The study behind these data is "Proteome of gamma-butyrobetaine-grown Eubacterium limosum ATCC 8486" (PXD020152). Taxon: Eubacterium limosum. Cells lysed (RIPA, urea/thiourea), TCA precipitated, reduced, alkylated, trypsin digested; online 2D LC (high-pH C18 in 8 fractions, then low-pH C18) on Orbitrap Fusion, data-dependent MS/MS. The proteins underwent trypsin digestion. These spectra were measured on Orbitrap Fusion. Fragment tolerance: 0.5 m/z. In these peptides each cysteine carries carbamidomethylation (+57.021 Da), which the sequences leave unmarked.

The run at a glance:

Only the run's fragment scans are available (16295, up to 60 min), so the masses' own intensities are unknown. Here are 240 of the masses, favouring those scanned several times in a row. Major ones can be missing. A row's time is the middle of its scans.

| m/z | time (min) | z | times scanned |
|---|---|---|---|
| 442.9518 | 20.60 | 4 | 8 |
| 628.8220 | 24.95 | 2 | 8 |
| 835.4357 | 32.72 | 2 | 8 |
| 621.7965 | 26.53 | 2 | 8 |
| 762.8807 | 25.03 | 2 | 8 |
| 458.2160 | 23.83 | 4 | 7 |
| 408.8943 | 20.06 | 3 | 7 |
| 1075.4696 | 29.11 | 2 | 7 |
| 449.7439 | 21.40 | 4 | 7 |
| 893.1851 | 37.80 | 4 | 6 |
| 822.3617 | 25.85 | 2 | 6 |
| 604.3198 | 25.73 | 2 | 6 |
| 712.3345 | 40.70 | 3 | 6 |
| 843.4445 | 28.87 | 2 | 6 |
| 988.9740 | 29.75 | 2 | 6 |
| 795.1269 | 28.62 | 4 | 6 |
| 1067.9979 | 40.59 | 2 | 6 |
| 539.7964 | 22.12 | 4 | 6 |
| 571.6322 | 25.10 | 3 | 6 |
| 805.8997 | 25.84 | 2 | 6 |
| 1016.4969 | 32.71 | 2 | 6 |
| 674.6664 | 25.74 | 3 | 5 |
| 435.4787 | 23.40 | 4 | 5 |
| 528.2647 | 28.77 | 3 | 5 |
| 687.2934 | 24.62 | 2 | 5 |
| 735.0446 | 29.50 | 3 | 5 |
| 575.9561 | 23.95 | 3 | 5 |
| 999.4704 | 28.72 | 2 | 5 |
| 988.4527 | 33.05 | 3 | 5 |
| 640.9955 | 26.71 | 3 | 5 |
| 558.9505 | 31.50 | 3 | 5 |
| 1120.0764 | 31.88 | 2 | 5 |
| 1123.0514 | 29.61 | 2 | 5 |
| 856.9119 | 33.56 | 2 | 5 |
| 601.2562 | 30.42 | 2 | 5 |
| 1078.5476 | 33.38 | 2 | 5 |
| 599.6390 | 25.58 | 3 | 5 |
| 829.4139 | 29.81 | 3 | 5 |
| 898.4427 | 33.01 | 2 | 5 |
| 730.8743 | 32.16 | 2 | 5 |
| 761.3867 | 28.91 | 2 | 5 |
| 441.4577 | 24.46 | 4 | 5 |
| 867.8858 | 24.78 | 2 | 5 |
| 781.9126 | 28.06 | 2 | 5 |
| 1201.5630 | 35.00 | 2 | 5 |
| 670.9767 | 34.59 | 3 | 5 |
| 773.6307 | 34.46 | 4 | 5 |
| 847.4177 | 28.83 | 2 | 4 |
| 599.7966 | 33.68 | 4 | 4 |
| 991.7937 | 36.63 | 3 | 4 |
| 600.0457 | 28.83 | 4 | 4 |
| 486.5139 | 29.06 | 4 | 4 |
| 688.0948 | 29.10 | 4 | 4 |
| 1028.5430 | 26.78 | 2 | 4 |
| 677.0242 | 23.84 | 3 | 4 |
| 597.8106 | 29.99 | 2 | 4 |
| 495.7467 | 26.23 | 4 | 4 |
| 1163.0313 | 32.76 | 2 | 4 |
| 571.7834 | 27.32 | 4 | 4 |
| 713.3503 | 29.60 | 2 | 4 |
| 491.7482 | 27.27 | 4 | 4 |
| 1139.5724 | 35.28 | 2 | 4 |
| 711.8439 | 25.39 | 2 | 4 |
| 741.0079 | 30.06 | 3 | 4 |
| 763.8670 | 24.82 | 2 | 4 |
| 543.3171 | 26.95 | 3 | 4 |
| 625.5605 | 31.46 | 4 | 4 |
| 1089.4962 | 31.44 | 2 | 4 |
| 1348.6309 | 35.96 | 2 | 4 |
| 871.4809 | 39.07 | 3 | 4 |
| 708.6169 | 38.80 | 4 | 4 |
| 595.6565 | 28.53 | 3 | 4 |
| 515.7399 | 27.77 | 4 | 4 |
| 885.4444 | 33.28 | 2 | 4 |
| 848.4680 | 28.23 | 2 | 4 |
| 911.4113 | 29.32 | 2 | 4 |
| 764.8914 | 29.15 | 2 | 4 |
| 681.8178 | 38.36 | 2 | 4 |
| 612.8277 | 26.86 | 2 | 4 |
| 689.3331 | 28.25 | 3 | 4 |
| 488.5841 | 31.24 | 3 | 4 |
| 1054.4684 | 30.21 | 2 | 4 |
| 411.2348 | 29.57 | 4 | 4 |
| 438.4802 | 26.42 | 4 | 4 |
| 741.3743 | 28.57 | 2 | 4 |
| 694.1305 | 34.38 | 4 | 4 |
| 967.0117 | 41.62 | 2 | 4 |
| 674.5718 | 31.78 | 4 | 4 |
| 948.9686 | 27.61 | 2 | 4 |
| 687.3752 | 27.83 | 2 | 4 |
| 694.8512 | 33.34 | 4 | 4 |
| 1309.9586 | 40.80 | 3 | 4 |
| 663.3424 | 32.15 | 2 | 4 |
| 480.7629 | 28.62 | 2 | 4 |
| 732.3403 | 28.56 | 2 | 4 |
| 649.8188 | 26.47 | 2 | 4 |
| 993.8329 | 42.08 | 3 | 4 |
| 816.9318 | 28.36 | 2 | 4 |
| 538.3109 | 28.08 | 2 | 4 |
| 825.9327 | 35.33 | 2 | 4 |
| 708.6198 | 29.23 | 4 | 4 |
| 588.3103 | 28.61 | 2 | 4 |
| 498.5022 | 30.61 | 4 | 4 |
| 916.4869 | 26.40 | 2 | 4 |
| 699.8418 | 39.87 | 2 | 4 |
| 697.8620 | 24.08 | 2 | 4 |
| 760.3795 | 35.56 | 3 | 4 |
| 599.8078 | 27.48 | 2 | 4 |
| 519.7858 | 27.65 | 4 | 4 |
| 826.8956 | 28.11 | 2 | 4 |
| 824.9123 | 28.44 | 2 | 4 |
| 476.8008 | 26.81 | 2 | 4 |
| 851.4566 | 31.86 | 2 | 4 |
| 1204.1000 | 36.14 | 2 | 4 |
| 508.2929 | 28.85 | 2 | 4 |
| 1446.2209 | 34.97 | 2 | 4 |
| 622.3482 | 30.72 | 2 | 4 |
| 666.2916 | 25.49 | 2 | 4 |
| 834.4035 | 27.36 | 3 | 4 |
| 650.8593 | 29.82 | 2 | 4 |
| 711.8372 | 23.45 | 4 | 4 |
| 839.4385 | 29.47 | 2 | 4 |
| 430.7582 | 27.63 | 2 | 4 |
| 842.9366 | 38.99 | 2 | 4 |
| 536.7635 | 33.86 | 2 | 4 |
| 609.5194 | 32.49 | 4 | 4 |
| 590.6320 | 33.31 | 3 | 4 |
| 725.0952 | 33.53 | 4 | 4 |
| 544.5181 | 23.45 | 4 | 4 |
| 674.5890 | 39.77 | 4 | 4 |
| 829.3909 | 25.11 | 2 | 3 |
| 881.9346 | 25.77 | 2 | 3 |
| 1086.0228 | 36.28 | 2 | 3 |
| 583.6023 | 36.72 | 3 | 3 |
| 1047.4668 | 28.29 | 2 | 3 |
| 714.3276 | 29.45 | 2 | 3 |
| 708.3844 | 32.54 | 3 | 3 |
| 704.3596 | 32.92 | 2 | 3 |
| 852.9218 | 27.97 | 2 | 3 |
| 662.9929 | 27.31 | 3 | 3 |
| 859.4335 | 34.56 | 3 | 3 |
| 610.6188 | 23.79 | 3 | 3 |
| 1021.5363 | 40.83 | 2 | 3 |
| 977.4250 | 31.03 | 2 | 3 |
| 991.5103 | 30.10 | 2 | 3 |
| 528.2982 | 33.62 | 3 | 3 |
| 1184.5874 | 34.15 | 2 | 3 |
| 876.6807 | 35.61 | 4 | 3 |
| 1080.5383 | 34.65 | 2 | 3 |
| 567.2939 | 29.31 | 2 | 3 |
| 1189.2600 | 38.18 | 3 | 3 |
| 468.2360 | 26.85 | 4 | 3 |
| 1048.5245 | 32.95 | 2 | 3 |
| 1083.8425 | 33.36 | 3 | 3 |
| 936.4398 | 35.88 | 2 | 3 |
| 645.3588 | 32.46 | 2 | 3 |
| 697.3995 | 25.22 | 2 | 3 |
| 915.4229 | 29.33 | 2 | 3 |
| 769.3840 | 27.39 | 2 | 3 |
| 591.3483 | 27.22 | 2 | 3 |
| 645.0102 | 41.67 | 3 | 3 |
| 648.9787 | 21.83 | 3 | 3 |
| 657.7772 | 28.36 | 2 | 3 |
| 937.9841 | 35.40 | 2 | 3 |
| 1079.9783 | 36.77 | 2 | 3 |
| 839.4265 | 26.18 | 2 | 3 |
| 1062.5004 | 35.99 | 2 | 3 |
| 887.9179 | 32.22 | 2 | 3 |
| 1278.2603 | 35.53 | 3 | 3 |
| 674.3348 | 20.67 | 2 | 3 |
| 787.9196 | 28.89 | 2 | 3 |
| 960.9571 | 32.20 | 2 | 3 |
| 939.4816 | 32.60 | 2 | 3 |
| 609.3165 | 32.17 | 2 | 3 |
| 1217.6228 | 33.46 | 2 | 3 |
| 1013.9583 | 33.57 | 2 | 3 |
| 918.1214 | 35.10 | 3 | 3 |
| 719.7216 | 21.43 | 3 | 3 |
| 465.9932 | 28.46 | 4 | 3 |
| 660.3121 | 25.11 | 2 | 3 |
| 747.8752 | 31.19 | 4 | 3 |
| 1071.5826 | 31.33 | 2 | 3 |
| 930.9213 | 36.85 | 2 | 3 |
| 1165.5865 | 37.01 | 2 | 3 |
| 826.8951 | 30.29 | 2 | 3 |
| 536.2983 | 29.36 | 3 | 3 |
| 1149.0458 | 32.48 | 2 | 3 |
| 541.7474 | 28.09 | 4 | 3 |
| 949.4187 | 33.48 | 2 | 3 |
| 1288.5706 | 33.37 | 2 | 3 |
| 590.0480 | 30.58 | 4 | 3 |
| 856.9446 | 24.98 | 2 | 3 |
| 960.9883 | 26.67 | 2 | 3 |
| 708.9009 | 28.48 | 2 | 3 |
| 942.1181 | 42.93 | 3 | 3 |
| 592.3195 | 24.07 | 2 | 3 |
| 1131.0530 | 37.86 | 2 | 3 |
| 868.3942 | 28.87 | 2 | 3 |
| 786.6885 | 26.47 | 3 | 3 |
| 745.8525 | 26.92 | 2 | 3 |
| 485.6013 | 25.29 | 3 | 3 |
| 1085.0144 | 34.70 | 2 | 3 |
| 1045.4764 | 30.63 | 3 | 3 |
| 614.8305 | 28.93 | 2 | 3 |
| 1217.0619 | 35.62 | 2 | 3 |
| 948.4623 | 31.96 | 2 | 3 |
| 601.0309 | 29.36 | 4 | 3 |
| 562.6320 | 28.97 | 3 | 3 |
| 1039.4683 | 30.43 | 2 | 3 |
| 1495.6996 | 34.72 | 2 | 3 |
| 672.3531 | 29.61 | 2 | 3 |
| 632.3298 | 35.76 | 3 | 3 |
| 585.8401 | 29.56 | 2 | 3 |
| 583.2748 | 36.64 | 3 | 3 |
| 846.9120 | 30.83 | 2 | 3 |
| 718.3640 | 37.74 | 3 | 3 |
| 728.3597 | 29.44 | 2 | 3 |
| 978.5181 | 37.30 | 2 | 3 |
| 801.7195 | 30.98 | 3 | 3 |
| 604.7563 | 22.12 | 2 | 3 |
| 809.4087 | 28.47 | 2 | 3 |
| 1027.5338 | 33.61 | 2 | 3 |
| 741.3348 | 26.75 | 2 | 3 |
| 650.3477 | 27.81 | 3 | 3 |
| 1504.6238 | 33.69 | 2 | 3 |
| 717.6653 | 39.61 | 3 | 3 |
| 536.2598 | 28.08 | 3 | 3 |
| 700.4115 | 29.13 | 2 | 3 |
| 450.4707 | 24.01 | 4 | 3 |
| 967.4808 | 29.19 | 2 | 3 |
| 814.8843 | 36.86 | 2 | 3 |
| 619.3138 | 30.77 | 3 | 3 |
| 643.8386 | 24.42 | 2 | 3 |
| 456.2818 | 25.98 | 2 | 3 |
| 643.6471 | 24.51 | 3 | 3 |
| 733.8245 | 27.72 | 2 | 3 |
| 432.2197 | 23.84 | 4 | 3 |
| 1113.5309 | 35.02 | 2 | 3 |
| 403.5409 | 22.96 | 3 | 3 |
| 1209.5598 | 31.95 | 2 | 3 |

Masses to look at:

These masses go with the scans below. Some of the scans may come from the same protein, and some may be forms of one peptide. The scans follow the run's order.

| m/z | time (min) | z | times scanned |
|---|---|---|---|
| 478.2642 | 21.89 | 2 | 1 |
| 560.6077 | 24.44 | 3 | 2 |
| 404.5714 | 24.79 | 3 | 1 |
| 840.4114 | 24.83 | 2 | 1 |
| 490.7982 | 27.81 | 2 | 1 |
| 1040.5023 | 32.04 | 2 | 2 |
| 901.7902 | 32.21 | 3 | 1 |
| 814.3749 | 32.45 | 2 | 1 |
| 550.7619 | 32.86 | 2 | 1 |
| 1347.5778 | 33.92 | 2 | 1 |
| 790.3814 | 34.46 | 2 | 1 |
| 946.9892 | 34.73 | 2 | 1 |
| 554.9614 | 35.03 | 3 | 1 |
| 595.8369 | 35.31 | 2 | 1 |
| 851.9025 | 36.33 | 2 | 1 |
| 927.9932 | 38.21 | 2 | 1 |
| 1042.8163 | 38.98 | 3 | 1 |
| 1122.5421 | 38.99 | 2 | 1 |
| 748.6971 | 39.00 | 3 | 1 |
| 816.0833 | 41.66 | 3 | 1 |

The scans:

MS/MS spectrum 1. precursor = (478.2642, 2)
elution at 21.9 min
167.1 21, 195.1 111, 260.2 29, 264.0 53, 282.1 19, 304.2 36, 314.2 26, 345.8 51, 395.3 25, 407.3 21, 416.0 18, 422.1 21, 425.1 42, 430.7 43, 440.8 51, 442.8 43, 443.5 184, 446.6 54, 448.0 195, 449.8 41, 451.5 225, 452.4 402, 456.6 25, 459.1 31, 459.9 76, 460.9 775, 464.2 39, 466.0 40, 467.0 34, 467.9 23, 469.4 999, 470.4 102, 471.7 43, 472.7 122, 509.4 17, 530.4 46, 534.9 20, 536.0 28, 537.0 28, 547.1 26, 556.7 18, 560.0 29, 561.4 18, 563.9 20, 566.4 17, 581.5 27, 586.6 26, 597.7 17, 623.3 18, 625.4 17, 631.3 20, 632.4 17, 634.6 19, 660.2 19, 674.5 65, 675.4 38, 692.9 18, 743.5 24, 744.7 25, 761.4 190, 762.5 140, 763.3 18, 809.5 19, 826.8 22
Candidate: GHSLTEALK (prob. 0.99)
Fragment assignments: 469.4 -> precursor-H2O++, 761.4 -> y7+, 195.1 -> b2+, 674.5 -> y6+, 264.0 -> b3-H2O+, 260.2 -> y2+, 314.2 -> y3-NH3+, 395.3 -> b4+, 743.5 -> y7-H2O+, 167.1 -> a2+

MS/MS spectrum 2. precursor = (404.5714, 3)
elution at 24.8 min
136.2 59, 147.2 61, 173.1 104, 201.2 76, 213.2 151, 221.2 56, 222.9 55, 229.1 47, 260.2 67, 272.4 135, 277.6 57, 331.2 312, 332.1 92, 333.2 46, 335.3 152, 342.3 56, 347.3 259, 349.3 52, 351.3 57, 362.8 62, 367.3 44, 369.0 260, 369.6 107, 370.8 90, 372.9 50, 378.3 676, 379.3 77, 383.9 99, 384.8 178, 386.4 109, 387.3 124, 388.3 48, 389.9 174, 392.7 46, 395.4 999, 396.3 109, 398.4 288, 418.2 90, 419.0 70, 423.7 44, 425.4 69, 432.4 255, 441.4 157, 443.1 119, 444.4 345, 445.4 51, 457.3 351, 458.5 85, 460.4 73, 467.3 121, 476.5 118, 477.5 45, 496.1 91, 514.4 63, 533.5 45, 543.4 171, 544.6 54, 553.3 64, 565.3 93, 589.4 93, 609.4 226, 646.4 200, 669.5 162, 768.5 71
Candidate: KAAADPDVLAIK (prob. 0.99)
Fragment assignments: 378.3 -> y7++, 457.3 -> b5+, 444.4 -> y4+, 331.2 -> y3+, 432.4 -> b9-H2O++, 384.8 -> b8++, 543.4 -> y5+, 669.5 -> b7+, 441.4 -> b9++, 335.3 -> b7++, 272.4 -> y5++, 458.5 -> b5+ iso1, 768.5 -> b8+, 260.2 -> y2+, 147.2 -> y1+, 342.3 -> b4+, 544.6 -> y5+ iso1, 445.4 -> y4+ iso1

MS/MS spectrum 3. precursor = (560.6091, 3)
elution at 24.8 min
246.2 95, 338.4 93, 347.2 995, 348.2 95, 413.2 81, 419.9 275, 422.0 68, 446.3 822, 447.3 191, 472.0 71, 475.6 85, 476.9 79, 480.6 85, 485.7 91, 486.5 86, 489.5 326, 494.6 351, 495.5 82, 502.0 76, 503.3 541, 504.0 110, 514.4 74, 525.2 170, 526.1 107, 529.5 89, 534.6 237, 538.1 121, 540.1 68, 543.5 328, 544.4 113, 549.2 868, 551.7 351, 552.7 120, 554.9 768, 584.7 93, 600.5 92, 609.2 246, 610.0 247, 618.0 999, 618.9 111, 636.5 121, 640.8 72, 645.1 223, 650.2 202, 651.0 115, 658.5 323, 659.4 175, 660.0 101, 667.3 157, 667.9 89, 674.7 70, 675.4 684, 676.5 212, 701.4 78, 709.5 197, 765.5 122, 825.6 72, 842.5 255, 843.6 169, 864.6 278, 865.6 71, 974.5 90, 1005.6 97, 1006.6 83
Candidate: YVHLGTGNYNDVTAR (prob. 0.99)
Fragment assignments: 618.0 -> b11++, 347.2 -> y3+, 446.3 -> y4+, 554.9 -> precursor-H2O+++, 675.4 -> y6+, 503.3 -> b9++, 658.5 -> b12-H2O++, 419.9 -> y7++, 842.5 -> b8+, 676.5 -> y6+ iso1, 447.3 -> y4+ iso1, 843.6 -> b8+ iso1, 667.3 -> b12++, 1005.6 -> b9+, 246.2 -> y2+, 584.7 -> y11++, 338.4 -> y6++, 476.9 -> y8++, 640.8 -> y12++, 422.0 -> b8++

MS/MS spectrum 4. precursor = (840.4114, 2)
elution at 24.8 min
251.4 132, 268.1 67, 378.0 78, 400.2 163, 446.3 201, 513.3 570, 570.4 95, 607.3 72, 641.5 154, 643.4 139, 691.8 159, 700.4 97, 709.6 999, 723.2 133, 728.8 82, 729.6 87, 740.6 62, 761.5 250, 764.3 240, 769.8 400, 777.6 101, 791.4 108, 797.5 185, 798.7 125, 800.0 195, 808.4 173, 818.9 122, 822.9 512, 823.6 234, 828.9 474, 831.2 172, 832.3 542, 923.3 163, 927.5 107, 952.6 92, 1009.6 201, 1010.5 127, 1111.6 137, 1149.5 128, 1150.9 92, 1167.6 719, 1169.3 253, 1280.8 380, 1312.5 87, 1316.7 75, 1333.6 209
Candidate: YVHLGTGNYNDVTAR (prob. 0.99)
Fragment assignments: 709.6 -> y13++, 1167.6 -> y11+, 513.3 -> b4+, 832.3 -> precursor-NH3++, 1280.8 -> y12+, 1333.6 -> b12+, 446.3 -> y4+, 1009.6 -> y9+, 831.2 -> precursor-H2O++, 400.2 -> b3+, 643.4 -> a6+, 1149.5 -> y11-H2O+, 1010.5 -> y9+ iso1, 700.4 -> a7+ or y13-H2O++, 570.4 -> b5+, 952.6 -> y8+, 1316.7 -> b12-NH3+

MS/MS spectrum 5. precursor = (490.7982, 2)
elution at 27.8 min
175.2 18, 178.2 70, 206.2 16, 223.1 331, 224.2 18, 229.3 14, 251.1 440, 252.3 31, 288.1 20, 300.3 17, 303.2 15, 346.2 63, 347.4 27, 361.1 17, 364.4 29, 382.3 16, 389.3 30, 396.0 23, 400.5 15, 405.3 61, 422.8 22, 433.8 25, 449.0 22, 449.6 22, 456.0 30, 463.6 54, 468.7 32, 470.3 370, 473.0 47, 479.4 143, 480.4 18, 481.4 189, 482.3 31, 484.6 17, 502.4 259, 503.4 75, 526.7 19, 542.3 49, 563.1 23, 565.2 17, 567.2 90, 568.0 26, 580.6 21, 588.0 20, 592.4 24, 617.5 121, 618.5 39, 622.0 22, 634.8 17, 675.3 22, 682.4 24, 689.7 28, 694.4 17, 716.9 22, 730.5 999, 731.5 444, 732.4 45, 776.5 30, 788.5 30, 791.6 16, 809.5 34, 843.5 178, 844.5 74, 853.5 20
Candidate: HILDITLR (prob. 0.99)
Fragment assignments: 730.5 -> y6+, 731.5 -> y6+ iso1, 251.1 -> b2+, 223.1 -> a2+, 502.4 -> y4+, 843.5 -> y7+, 479.4 -> b4+, 617.5 -> y5+, 503.4 -> y4+ iso1, 844.5 -> y7+ iso1, 346.2 -> b3-H2O+, 618.5 -> y5+ iso1, 389.3 -> y3+, 788.5 -> b7-H2O+, 364.4 -> b3+, 592.4 -> b5+, 675.3 -> b6-H2O+, 480.4 -> b4+ iso1

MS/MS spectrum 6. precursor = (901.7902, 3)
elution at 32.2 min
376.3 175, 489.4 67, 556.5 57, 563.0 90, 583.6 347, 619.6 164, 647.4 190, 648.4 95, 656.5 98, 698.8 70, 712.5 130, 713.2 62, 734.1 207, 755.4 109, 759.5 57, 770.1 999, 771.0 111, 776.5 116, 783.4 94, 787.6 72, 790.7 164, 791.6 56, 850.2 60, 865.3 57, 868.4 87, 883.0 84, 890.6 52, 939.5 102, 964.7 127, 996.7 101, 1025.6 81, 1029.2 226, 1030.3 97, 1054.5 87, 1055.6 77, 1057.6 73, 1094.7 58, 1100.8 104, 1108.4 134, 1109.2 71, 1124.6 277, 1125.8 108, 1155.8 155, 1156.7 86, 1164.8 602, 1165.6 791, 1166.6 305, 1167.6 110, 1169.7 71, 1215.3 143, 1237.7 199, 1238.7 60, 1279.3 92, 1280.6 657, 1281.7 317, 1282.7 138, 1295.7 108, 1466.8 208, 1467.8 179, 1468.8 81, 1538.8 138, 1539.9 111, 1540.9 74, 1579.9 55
Candidate: GALKPGSDADIVIWDPEYEGTITQK (prob. 0.99)
Fragment assignments: 770.1 -> b15++, 1165.6 -> y10+, 1280.6 -> y11+, 1164.8 -> b22++, 583.6 -> y10++, 1281.7 -> y11+ iso1, 1166.6 -> y10+ iso1, 1124.6 -> b12+, 1029.2 -> b19++, 1466.8 -> y12+, 734.1 -> y12++, 1237.7 -> b13+, 647.4 -> y6+, 1467.8 -> y12+ iso1, 376.3 -> y3+, 619.6 -> b13++, 790.7 -> y13++, 1155.8 -> b22-H2O++, 1215.3 -> b23++, 1538.8 -> b15+, 1108.4 -> b21++, 712.5 -> b14++, 964.7 -> b18++, 776.5 -> y7+, 1539.9 -> b15+ iso1, 939.5 -> y8+, 648.4 -> y6+ iso1, 1279.3 -> b24++ or y23-H2O++, 563.0 -> b12++, 883.0 -> b17++ or y24+++, 1025.6 -> b11+, 1057.6 -> b20++, 489.4 -> y4+, 1238.7 -> b13+ iso1, 759.5 -> y7-NH3+, 1579.9 -> y13+

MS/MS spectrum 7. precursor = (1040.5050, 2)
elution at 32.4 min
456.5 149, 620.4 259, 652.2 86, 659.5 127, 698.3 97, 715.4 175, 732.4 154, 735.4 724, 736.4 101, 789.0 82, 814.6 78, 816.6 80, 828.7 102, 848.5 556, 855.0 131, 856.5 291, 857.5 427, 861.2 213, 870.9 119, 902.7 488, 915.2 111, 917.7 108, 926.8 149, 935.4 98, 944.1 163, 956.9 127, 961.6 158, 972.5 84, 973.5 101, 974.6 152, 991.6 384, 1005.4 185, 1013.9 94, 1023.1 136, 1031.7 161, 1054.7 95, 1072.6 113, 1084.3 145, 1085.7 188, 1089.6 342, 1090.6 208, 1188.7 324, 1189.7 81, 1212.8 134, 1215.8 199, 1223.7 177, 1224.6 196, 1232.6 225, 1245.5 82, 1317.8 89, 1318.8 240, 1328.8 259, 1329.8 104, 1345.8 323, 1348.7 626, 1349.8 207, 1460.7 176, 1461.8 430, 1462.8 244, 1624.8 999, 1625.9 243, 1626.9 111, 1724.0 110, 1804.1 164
Candidate: NNQVYLCVQLLDTQEDK (prob. 0.99)
Fragment assignments: 1624.8 -> y13+, 735.4 -> y6+, 1348.7 -> y11+, 848.5 -> y7+, 1461.8 -> y12+, 991.6 -> b8+, 1089.6 -> y9+, 1188.7 -> y10+, 1345.8 -> b11+, 620.4 -> y5+, 1328.8 -> b11-NH3+, 1462.8 -> y12+ iso1, 1625.9 -> y13+ iso1, 1232.6 -> b10+, 1090.6 -> y9+ iso1, 1349.8 -> y11+ iso1, 1460.7 -> b12+, 715.4 -> b6-NH3+, 1031.7 -> precursor-H2O++, 961.6 -> y8+, 732.4 -> b6+, 974.6 -> b8-NH3+ or y16-H2O++, 926.8 -> y15++, 1072.6 -> y9-NH3+, 1724.0 -> y14+, 917.7 -> y15-H2O++, 1329.8 -> b11-NH3+ iso1, 973.5 -> b8-H2O+, 736.4 -> y6+ iso1, 1189.7 -> y10+ iso1

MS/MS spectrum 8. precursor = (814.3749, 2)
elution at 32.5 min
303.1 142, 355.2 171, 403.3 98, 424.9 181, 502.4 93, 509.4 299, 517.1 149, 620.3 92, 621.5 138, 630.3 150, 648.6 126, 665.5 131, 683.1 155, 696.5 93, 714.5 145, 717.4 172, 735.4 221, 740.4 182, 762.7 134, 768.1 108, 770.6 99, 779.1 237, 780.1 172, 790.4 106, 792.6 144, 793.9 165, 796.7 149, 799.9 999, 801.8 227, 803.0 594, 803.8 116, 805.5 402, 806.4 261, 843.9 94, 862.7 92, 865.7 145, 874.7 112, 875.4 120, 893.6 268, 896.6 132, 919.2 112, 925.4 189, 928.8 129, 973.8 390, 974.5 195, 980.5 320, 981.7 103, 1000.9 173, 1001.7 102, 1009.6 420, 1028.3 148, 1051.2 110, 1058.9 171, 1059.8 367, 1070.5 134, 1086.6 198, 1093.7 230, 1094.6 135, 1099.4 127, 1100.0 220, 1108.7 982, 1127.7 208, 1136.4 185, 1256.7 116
Candidate: EELYLSSADWMQR (prob. 0.99)
Fragment assignments: 805.5 -> precursor-H2O++, 980.5 -> y8+, 893.6 -> b8+ or y7+, 806.4 -> y6+, 1093.7 -> y9+, 735.4 -> y5+ or b6+, 717.4 -> b6-H2O+ or y5-H2O+, 630.3 -> b5-H2O+, 303.1 -> y2+, 1094.6 -> y9+ iso1, 875.4 -> y7-H2O+ or b8-H2O+, 1256.7 -> y10+, 620.3 -> y4+

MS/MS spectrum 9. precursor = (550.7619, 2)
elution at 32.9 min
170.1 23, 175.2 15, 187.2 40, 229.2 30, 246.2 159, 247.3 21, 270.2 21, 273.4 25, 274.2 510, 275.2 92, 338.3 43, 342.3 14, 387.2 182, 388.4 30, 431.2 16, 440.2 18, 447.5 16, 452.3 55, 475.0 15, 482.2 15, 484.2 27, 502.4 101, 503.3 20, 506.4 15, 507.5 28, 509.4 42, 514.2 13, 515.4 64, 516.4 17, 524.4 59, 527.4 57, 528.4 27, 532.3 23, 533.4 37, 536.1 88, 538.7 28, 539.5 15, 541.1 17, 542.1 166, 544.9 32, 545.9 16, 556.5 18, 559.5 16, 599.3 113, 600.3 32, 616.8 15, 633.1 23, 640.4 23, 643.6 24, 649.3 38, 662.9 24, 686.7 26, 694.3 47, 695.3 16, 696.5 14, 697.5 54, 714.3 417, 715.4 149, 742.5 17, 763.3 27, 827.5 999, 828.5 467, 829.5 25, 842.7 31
Candidate: SWLDFNYR (prob. 0.99)
Fragment assignments: 827.5 -> y6+, 274.2 -> b2+, 828.5 -> y6+ iso1, 714.3 -> y5+, 387.2 -> b3+, 542.1 -> precursor-H2O++, 246.2 -> a2+, 715.4 -> y5+ iso1, 599.3 -> y4+, 502.4 -> b4+, 452.3 -> y3+, 338.3 -> y2+, 649.3 -> b5+, 600.3 -> y4+ iso1, 388.4 -> b3+ iso1, 763.3 -> b6+, 503.3 -> b4+ iso1, 175.2 -> y1+

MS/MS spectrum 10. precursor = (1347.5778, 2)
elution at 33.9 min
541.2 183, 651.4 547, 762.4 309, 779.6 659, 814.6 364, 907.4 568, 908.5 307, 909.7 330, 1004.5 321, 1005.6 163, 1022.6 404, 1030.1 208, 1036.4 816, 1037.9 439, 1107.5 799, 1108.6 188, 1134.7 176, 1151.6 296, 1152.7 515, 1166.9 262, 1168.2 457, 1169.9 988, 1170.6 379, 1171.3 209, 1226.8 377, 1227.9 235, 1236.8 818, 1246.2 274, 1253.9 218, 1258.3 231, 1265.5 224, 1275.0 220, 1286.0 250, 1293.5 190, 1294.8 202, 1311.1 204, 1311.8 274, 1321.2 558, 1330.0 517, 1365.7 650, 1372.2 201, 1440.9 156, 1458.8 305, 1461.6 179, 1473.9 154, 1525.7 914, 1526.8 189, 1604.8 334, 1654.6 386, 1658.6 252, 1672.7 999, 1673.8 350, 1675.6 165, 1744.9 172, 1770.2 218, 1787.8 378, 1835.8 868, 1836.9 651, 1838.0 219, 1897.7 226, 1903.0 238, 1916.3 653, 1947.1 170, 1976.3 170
Candidate: ELLSCQQYFCEEAEQQFEEAR (prob. 0.99)
Fragment assignments: 1672.7 -> y13+, 1169.9 -> y18++ or b9+, 1525.7 -> y12+, 1835.8 -> y14+, 1236.8 -> y10+, 1036.4 -> y8+, 1107.5 -> y9+, 779.6 -> y6+, 1836.9 -> y14+ iso1, 1365.7 -> y11+, 907.4 -> y7+, 651.4 -> y5+, 1022.6 -> b8+, 1787.8 -> b14+, 1226.8 -> y19++, 1673.8 -> y13+ iso1, 1004.5 -> b8-H2O+, 908.5 -> y7+ iso1, 1458.8 -> b11+, 1151.6 -> b9-H2O+, 1658.6 -> b13+, 1897.7 -> b15-H2O+, 1526.8 -> y12+ iso1, 1108.6 -> y9+ iso1

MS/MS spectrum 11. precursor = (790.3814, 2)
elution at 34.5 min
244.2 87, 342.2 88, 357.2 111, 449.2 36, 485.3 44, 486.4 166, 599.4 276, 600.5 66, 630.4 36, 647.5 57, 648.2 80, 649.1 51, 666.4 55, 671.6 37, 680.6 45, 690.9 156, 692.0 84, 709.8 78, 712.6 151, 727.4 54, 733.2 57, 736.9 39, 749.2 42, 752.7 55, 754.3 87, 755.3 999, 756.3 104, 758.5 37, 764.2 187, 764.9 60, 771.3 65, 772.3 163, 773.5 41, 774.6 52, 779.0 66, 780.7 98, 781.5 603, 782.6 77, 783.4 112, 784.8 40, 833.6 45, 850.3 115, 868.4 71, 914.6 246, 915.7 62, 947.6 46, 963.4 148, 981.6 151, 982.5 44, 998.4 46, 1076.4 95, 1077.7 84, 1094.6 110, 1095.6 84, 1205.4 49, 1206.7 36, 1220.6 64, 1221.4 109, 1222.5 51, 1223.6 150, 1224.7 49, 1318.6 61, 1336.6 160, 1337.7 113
Candidate: EDEEYMAILEIPK (prob. 0.99)
Fragment assignments: 781.5 -> precursor-H2O++, 599.4 -> y5+, 914.6 -> y8+, 486.4 -> y4+, 1336.6 -> b11+, 712.6 -> y6+, 981.6 -> b8+, 1223.6 -> b10+, 963.4 -> b8-H2O+, 850.3 -> b7-H2O+, 1337.7 -> b11+ iso1, 783.4 -> y7+, 357.2 -> y3+, 1094.6 -> b9+, 244.2 -> y2+, 1095.6 -> b9+ iso1, 1077.7 -> y9+, 648.2 -> b5-H2O+, 868.4 -> b7+, 600.5 -> y5+ iso1, 915.7 -> y8+ iso1, 666.4 -> b5+, 1224.7 -> b10+ iso1, 1205.4 -> b10-H2O+, 485.3 -> b4-H2O+, 982.5 -> b8+ iso1

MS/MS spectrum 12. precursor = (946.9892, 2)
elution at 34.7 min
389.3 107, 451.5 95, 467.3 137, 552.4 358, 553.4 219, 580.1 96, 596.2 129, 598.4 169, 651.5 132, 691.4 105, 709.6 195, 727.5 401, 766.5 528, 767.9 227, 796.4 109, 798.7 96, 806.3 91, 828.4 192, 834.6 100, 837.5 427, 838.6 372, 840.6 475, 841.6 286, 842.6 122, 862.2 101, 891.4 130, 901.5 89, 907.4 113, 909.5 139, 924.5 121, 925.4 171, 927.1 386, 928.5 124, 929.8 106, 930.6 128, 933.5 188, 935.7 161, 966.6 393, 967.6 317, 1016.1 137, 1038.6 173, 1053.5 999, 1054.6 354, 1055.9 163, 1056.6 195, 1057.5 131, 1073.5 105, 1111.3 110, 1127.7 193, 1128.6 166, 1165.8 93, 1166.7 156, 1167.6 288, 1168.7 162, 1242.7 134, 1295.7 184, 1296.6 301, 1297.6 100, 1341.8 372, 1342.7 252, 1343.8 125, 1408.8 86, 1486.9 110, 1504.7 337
Candidate: LIEELEISEADVYELK (prob. 0.99)
Fragment assignments: 1053.5 -> y9+, 766.5 -> y6+, 840.6 -> b7+, 837.5 -> y7+, 727.5 -> b6+, 966.6 -> y8+, 1341.8 -> b12+, 552.4 -> y4+, 1054.6 -> y9+ iso1, 1504.7 -> b13+, 841.6 -> b7+ iso1, 1342.7 -> b12+ iso1, 1056.6 -> b9+, 1127.7 -> b10+, 1295.7 -> y11+, 1038.6 -> b9-H2O+, 598.4 -> b5+, 1128.6 -> b10+ iso1, 1166.7 -> y10+, 909.5 -> b8-H2O+, 467.3 -> b4-H2O+, 1242.7 -> b11+, 651.5 -> y5+, 1057.5 -> b9+ iso1, 1486.9 -> b13-H2O+, 389.3 -> y3+, 1408.8 -> y12+

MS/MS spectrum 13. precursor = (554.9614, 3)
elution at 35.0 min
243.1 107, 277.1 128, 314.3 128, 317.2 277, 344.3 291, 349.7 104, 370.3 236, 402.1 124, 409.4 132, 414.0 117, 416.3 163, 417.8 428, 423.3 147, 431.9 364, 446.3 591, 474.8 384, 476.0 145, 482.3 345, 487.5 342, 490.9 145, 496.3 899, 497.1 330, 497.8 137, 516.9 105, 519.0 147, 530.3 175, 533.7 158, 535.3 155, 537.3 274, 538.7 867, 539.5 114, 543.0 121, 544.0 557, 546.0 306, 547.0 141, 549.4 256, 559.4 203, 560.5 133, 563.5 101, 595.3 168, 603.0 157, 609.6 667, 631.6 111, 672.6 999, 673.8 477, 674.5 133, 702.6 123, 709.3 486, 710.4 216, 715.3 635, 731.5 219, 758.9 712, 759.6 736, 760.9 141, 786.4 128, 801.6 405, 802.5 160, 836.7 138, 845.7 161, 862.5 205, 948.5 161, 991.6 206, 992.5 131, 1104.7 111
Candidate: SNDREIFEILEAVK (prob. 0.99)
Fragment assignments: 672.6 -> y6+, 496.3 -> b8++, 758.9 -> b13++, 609.6 -> b10++, 715.3 -> b6+, 446.3 -> y4+, 544.0 -> b9-H2O++, 709.3 -> b12++, 673.8 -> y6+ iso1, 801.6 -> y7+, 474.8 -> y8++, 431.9 -> b7++, 317.2 -> b3+ or y3+, 731.5 -> y12++, 991.6 -> b8+, 862.5 -> b7+, 559.4 -> y5+, 948.5 -> y8+, 802.5 -> y7+ iso1, 992.5 -> b8+ iso1, 1104.7 -> b9+

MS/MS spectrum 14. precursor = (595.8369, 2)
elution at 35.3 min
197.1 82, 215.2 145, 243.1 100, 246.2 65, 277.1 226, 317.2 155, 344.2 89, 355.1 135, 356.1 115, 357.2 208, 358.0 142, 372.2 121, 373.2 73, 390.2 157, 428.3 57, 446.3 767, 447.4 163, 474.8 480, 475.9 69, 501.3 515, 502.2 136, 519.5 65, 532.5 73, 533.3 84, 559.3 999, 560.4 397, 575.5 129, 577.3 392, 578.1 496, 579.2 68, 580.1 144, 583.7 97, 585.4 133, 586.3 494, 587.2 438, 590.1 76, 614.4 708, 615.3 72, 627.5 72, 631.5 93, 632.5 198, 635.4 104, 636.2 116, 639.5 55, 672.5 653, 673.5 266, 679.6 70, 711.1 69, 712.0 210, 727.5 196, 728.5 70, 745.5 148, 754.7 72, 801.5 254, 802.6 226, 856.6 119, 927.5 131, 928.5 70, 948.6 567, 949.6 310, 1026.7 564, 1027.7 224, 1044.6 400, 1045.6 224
Against scan 13, this peptide measures about 472.20 Da lighter. Shared peaks include that scan's y4+, y5+, y6+, y7+, y8+ and y8++. Shifted by that mass: scan 13's b6+ to 243.1 (b2+ here), b7+ to 390.2 (b3+ here), b8+ to 519.5 (b4+ here), b9+ to 632.5 (b5+ here).
Candidate: EIFEILEAVK (prob. 0.99)
Fragment assignments: 559.3 -> y5+, 446.3 -> y4+, 614.4 -> b5-H2O+, 672.5 -> y6+, 948.6 -> y8+, 501.3 -> b4-H2O+, 474.8 -> y8++, 1044.6 -> b9+, 560.4 -> y5+ iso1, 949.6 -> y8+ iso1, 673.5 -> y6+ iso1, 801.5 -> y7+, 1045.6 -> b9+ iso1, 632.5 -> b5+, 727.5 -> b6-H2O+, 447.4 -> y4+ iso1, 390.2 -> b3+, 317.2 -> y3+, 745.5 -> b6+, 215.2 -> a2+, 502.2 -> b4-H2O+ iso1, 927.5 -> b8-H2O+, 372.2 -> b3-H2O+, 856.6 -> b7-H2O+, 243.1 -> b2+, 615.3 -> b5-H2O+ iso1, 928.5 -> b8-H2O+ iso1, 519.5 -> b4+, 246.2 -> y2+, 428.3 -> y4-H2O+

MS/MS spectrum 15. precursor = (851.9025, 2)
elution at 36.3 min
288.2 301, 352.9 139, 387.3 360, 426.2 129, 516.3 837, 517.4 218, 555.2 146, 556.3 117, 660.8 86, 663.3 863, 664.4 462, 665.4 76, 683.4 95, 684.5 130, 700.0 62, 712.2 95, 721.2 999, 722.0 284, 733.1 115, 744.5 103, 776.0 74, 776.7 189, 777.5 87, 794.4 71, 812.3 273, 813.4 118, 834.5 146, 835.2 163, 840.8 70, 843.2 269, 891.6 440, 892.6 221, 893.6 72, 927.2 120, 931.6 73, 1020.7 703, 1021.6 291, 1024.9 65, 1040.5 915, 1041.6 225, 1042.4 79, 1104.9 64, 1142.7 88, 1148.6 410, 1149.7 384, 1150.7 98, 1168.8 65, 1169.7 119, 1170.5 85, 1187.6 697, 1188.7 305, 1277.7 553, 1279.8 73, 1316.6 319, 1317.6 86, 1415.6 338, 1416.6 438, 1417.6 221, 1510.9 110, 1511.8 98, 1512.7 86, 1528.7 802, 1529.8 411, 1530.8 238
Candidate: DFYEQEDIFEVIR (prob. 0.99)
Fragment assignments: 721.2 -> y11++, 1040.5 -> b8+, 663.3 -> y5+, 516.3 -> y4+, 1528.7 -> b12+, 1020.7 -> y8+, 1187.6 -> b9+, 1277.7 -> y10+, 664.4 -> y5+ iso1, 891.6 -> y7+, 1529.8 -> b12+ iso1, 1148.6 -> y9+, 387.3 -> y3+, 1415.6 -> b11+, 1316.6 -> b10+, 1188.7 -> b9+ iso1, 288.2 -> y2+, 1021.6 -> y8+ iso1, 812.3 -> b6+, 843.2 -> precursor-H2O++, 1041.6 -> b8+ iso1, 892.6 -> y7+ iso1, 517.4 -> y4+ iso1, 776.7 -> y6+, 555.2 -> b4+, 426.2 -> b3+, 927.2 -> b7+, 813.4 -> b6+ iso1, 683.4 -> b5+, 777.5 -> y6+ iso1, 1317.6 -> b10+ iso1

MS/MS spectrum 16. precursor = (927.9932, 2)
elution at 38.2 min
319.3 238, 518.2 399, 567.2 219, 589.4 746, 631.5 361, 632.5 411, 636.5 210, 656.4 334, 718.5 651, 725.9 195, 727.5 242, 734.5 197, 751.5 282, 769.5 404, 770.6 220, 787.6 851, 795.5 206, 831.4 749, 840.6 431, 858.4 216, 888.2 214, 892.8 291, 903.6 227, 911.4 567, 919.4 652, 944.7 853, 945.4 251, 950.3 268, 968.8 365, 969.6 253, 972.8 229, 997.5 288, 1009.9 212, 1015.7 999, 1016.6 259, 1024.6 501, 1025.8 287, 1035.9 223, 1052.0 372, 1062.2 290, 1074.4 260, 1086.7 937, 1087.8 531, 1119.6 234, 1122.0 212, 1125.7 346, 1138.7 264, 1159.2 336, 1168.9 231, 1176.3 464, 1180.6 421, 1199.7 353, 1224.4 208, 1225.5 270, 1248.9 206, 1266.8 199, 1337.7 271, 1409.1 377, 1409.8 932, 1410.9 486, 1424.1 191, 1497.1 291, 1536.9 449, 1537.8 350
Candidate: VSGDSPIIAALIEAAQN[+0.9840]GK (prob. 0.85) / VSGDSPIIAALIEAAQ[+0.9840]NGK (prob. 0.05)
Fragment assignments, assuming the first: 1015.7 -> y10+, 1086.7 -> y11+, 1409.8 -> y14+, 944.7 -> y9+, 831.4 -> y8+, 589.4 -> y6+, 919.4 -> precursor-H2O++, 718.5 -> y7+, 911.4 -> b10+, 1087.8 -> y11+ iso1, 1024.6 -> b11+, 1410.9 -> y14+ iso1, 1536.9 -> b16+, 840.6 -> b9+, 769.5 -> b8+, 518.2 -> y5+, 1199.7 -> y12+, 1537.8 -> b16+ iso1, 656.4 -> b7+, 1497.1 -> y15+, 1025.8 -> b11+ iso1, 751.5 -> b8-H2O+, 1337.7 -> b14+, 1016.6 -> y10+ iso1, 319.3 -> y3+, 1119.6 -> b12-H2O+, 770.6 -> b8+ iso1, 1248.9 -> b13-H2O+, 1266.8 -> b13+

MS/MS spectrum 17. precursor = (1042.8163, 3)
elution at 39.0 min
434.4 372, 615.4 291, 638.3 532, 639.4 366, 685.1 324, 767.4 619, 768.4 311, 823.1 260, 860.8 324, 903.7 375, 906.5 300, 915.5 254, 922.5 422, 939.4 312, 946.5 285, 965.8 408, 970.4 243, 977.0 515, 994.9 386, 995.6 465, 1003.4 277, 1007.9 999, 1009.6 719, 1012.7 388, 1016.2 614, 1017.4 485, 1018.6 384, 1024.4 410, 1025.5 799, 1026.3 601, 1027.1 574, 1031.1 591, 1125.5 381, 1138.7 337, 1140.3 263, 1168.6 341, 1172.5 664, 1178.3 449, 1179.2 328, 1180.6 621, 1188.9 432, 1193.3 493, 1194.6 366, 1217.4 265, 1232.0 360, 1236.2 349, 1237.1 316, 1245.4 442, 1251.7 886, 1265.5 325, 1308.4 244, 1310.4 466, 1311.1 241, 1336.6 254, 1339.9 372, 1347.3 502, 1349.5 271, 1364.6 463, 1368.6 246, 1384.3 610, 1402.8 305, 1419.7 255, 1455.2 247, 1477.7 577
Candidate: VFIETCPQYLLLDDSCYELEGFESAK (prob. 0.99)
Fragment assignments: 1251.7 -> b10+, 1009.6 -> y9+, 1172.5 -> y10+, 1180.6 -> b19++, 767.4 -> y7+, 1384.3 -> y23++, 1477.7 -> b12+, 638.3 -> y6+, 1347.3 -> b22++, 1364.6 -> b11+, 1245.4 -> b20++, 1188.9 -> y20++, 994.9 -> y17++, 434.4 -> y4+, 1138.7 -> b9+, 768.4 -> y7+ iso1, 1140.3 -> y19++, 1419.7 -> y12+, 1336.6 -> a11+, 1455.2 -> b24++

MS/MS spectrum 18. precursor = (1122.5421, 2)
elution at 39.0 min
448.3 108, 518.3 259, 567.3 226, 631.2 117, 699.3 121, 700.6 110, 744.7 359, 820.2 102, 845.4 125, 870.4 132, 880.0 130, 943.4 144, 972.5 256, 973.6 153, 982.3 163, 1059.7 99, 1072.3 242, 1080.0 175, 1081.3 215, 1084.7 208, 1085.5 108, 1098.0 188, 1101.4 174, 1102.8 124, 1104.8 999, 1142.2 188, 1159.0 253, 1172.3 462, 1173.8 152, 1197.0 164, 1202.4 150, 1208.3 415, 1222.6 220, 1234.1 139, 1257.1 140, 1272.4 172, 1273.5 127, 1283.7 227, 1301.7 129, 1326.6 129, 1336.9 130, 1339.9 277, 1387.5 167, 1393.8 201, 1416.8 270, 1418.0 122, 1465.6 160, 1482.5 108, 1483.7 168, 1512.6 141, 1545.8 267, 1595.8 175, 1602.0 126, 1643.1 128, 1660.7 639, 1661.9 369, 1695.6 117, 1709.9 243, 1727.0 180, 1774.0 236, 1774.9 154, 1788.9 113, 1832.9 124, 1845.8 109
Candidate: NGDLAIDEDEAEDLLIEIEK (prob. 0.99)
Fragment assignments: 1660.7 -> y14+, 1172.3 -> y10+, 1661.9 -> y14+ iso1, 744.7 -> y6+, 1416.8 -> y12+, 1545.8 -> y13+, 518.3 -> y4+, 972.5 -> y8+, 1709.9 -> b16-NH3+, 1072.3 -> b10+, 1774.0 -> y15+, 1283.7 -> y11-H2O+, 567.3 -> b6-NH3+, 1727.0 -> b16+, 1595.8 -> b15-H2O+, 1101.4 -> y9+, 1272.4 -> b12+, 1483.7 -> b14-NH3+, 1387.5 -> b13+, 1774.9 -> y15+ iso1, 973.6 -> y8+ iso1, 943.4 -> b9+, 1301.7 -> y11+, 1273.5 -> b12+ iso1, 1418.0 -> y12+ iso1, 699.3 -> b7+, 631.2 -> y5+

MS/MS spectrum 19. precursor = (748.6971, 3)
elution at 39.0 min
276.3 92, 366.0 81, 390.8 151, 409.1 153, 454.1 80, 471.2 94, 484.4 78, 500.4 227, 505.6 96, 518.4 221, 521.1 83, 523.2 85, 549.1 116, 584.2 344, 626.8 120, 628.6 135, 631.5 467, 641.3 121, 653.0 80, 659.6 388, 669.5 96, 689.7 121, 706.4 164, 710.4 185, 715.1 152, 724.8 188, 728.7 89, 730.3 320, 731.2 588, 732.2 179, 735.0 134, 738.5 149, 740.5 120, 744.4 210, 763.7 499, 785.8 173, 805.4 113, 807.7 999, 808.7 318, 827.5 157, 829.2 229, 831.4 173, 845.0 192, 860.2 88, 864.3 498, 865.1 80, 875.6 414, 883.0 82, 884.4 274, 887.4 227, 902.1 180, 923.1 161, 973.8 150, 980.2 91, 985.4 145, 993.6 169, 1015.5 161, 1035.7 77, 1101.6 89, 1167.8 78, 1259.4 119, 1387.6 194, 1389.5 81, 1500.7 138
Same neutral mass as scan 18, in a different charge state and at about the same time. The peaks in common include that scan's b13+, y4+, y5+, y6+ and y9+.
Candidate: NGDLAIDEDEAEDLLIEIEK (prob. 0.90)
Fragment assignments: 807.7 -> b15++, 864.3 -> b16++, 631.5 -> y5+, 584.2 -> b6+, 500.4 -> y4-H2O+, 887.4 -> y15++, 518.4 -> y4+, 744.4 -> y6+, 1387.6 -> b13+, 831.4 -> y14++, 923.1 -> y16++, 985.4 -> b18++, 1500.7 -> b14+, 471.2 -> b5+, 276.3 -> y2+, 1101.6 -> y9+

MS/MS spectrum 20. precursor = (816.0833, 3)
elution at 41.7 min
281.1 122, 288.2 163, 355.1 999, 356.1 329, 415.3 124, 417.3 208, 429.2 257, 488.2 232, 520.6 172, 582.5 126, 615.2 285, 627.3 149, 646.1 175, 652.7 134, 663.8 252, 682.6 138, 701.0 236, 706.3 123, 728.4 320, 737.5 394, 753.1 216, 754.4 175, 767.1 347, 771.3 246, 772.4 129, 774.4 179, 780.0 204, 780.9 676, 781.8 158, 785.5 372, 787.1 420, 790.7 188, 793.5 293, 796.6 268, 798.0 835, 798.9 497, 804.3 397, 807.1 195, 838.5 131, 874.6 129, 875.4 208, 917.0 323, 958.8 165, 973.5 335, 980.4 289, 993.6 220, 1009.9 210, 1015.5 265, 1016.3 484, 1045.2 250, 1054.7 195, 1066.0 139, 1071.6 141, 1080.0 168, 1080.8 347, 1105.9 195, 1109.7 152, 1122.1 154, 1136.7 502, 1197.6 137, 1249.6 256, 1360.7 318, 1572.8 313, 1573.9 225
Candidate: DLEAGEILDQIYLVEQEAEIR (prob. 0.99)
Fragment assignments: 1136.7 -> b20++, 787.1 -> b14++, 737.5 -> b13++, 973.5 -> y8+, 728.4 -> b7+, 1360.7 -> b12+, 1572.8 -> b14+, 615.2 -> b6+, 1015.5 -> b18++, 429.2 -> b4+, 1249.6 -> y10+, 1045.2 -> y18++, 488.2 -> y4+, 1573.9 -> b14+ iso1, 1009.9 -> y17++, 417.3 -> y3+, 1080.0 -> b19++, 288.2 -> y2+, 1109.7 -> y19++, 1197.6 -> b11+

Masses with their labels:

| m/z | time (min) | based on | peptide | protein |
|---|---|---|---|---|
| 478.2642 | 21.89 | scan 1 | GHSLTEALK | Dihydropyrimidinase (A0AAC9QXK2) |
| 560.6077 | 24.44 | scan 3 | YVHLGTGNYNDVTAR | ppk |
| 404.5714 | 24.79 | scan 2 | KAAADPDVLAIK | ppk |
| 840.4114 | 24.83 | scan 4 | YVHLGTGNYNDVTAR | ppk |
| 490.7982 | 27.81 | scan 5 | HILDITLR | ppk |
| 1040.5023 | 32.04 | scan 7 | NNQVYLCVQLLDTQEDK | ppk |
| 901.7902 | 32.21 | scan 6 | GALKPGSDADIVIWDPEYEGTITQK | Dihydropyrimidinase (A0AAC9QXK2) |
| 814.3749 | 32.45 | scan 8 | EELYLSSADWMQR | ppk |
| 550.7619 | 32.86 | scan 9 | SWLDFNYR | ppk |
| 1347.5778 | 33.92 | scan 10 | ELLSCQQYFCEEAEQQFEEAR | ppk |
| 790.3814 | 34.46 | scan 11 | EDEEYMAILEIPK | ppk |
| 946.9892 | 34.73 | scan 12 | LIEELEISEADVYELK | ppk |
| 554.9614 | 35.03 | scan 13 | SNDREIFEILEAVK | Dihydropyrimidinase (A0AAC9QXK2) |
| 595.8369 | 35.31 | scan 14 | EIFEILEAVK | Dihydropyrimidinase (A0AAC9QXK2) |
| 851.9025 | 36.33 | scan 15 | DFYEQEDIFEVIR | ppk |
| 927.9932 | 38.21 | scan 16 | VSGDSPIIAALIEAAQN[+0.9840]GK (site uncertain) | ppk |
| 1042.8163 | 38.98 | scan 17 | VFIETCPQYLLLDDSCYELEGFESAK | Dihydropyrimidinase (A0AAC9QXK2) |
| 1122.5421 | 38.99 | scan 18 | NGDLAIDEDEAEDLLIEIEK | ppk |
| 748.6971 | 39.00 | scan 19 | NGDLAIDEDEAEDLLIEIEK | ppk |
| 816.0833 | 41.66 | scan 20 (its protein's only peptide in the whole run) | DLEAGEILDQIYLVEQEAEIR | rlmN (rests on one peptide) |

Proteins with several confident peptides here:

- Scans 1, 6, 13, 14 and 17: 5 peptides of Dihydropyrimidinase (B2M23_18875, A0AAC9QXK2). These scans cover residues 99-107, 160-173, 258-283 and 382-406 of its 458 residues.
- Scans 2, 3, 4, 5, 7, 8, 9, 10, 11, 12, 15, 16, 18 and 19: 12 peptides of Polyphosphate kinase (ppk, A0AAC9QRU7). These scans cover residues 12-19, 153-169, 178-190, 240-259, 286-301, 333-345, 367-378, 384-402, 460-474, 612-624, 647-654 and 677-697 of its 708 residues.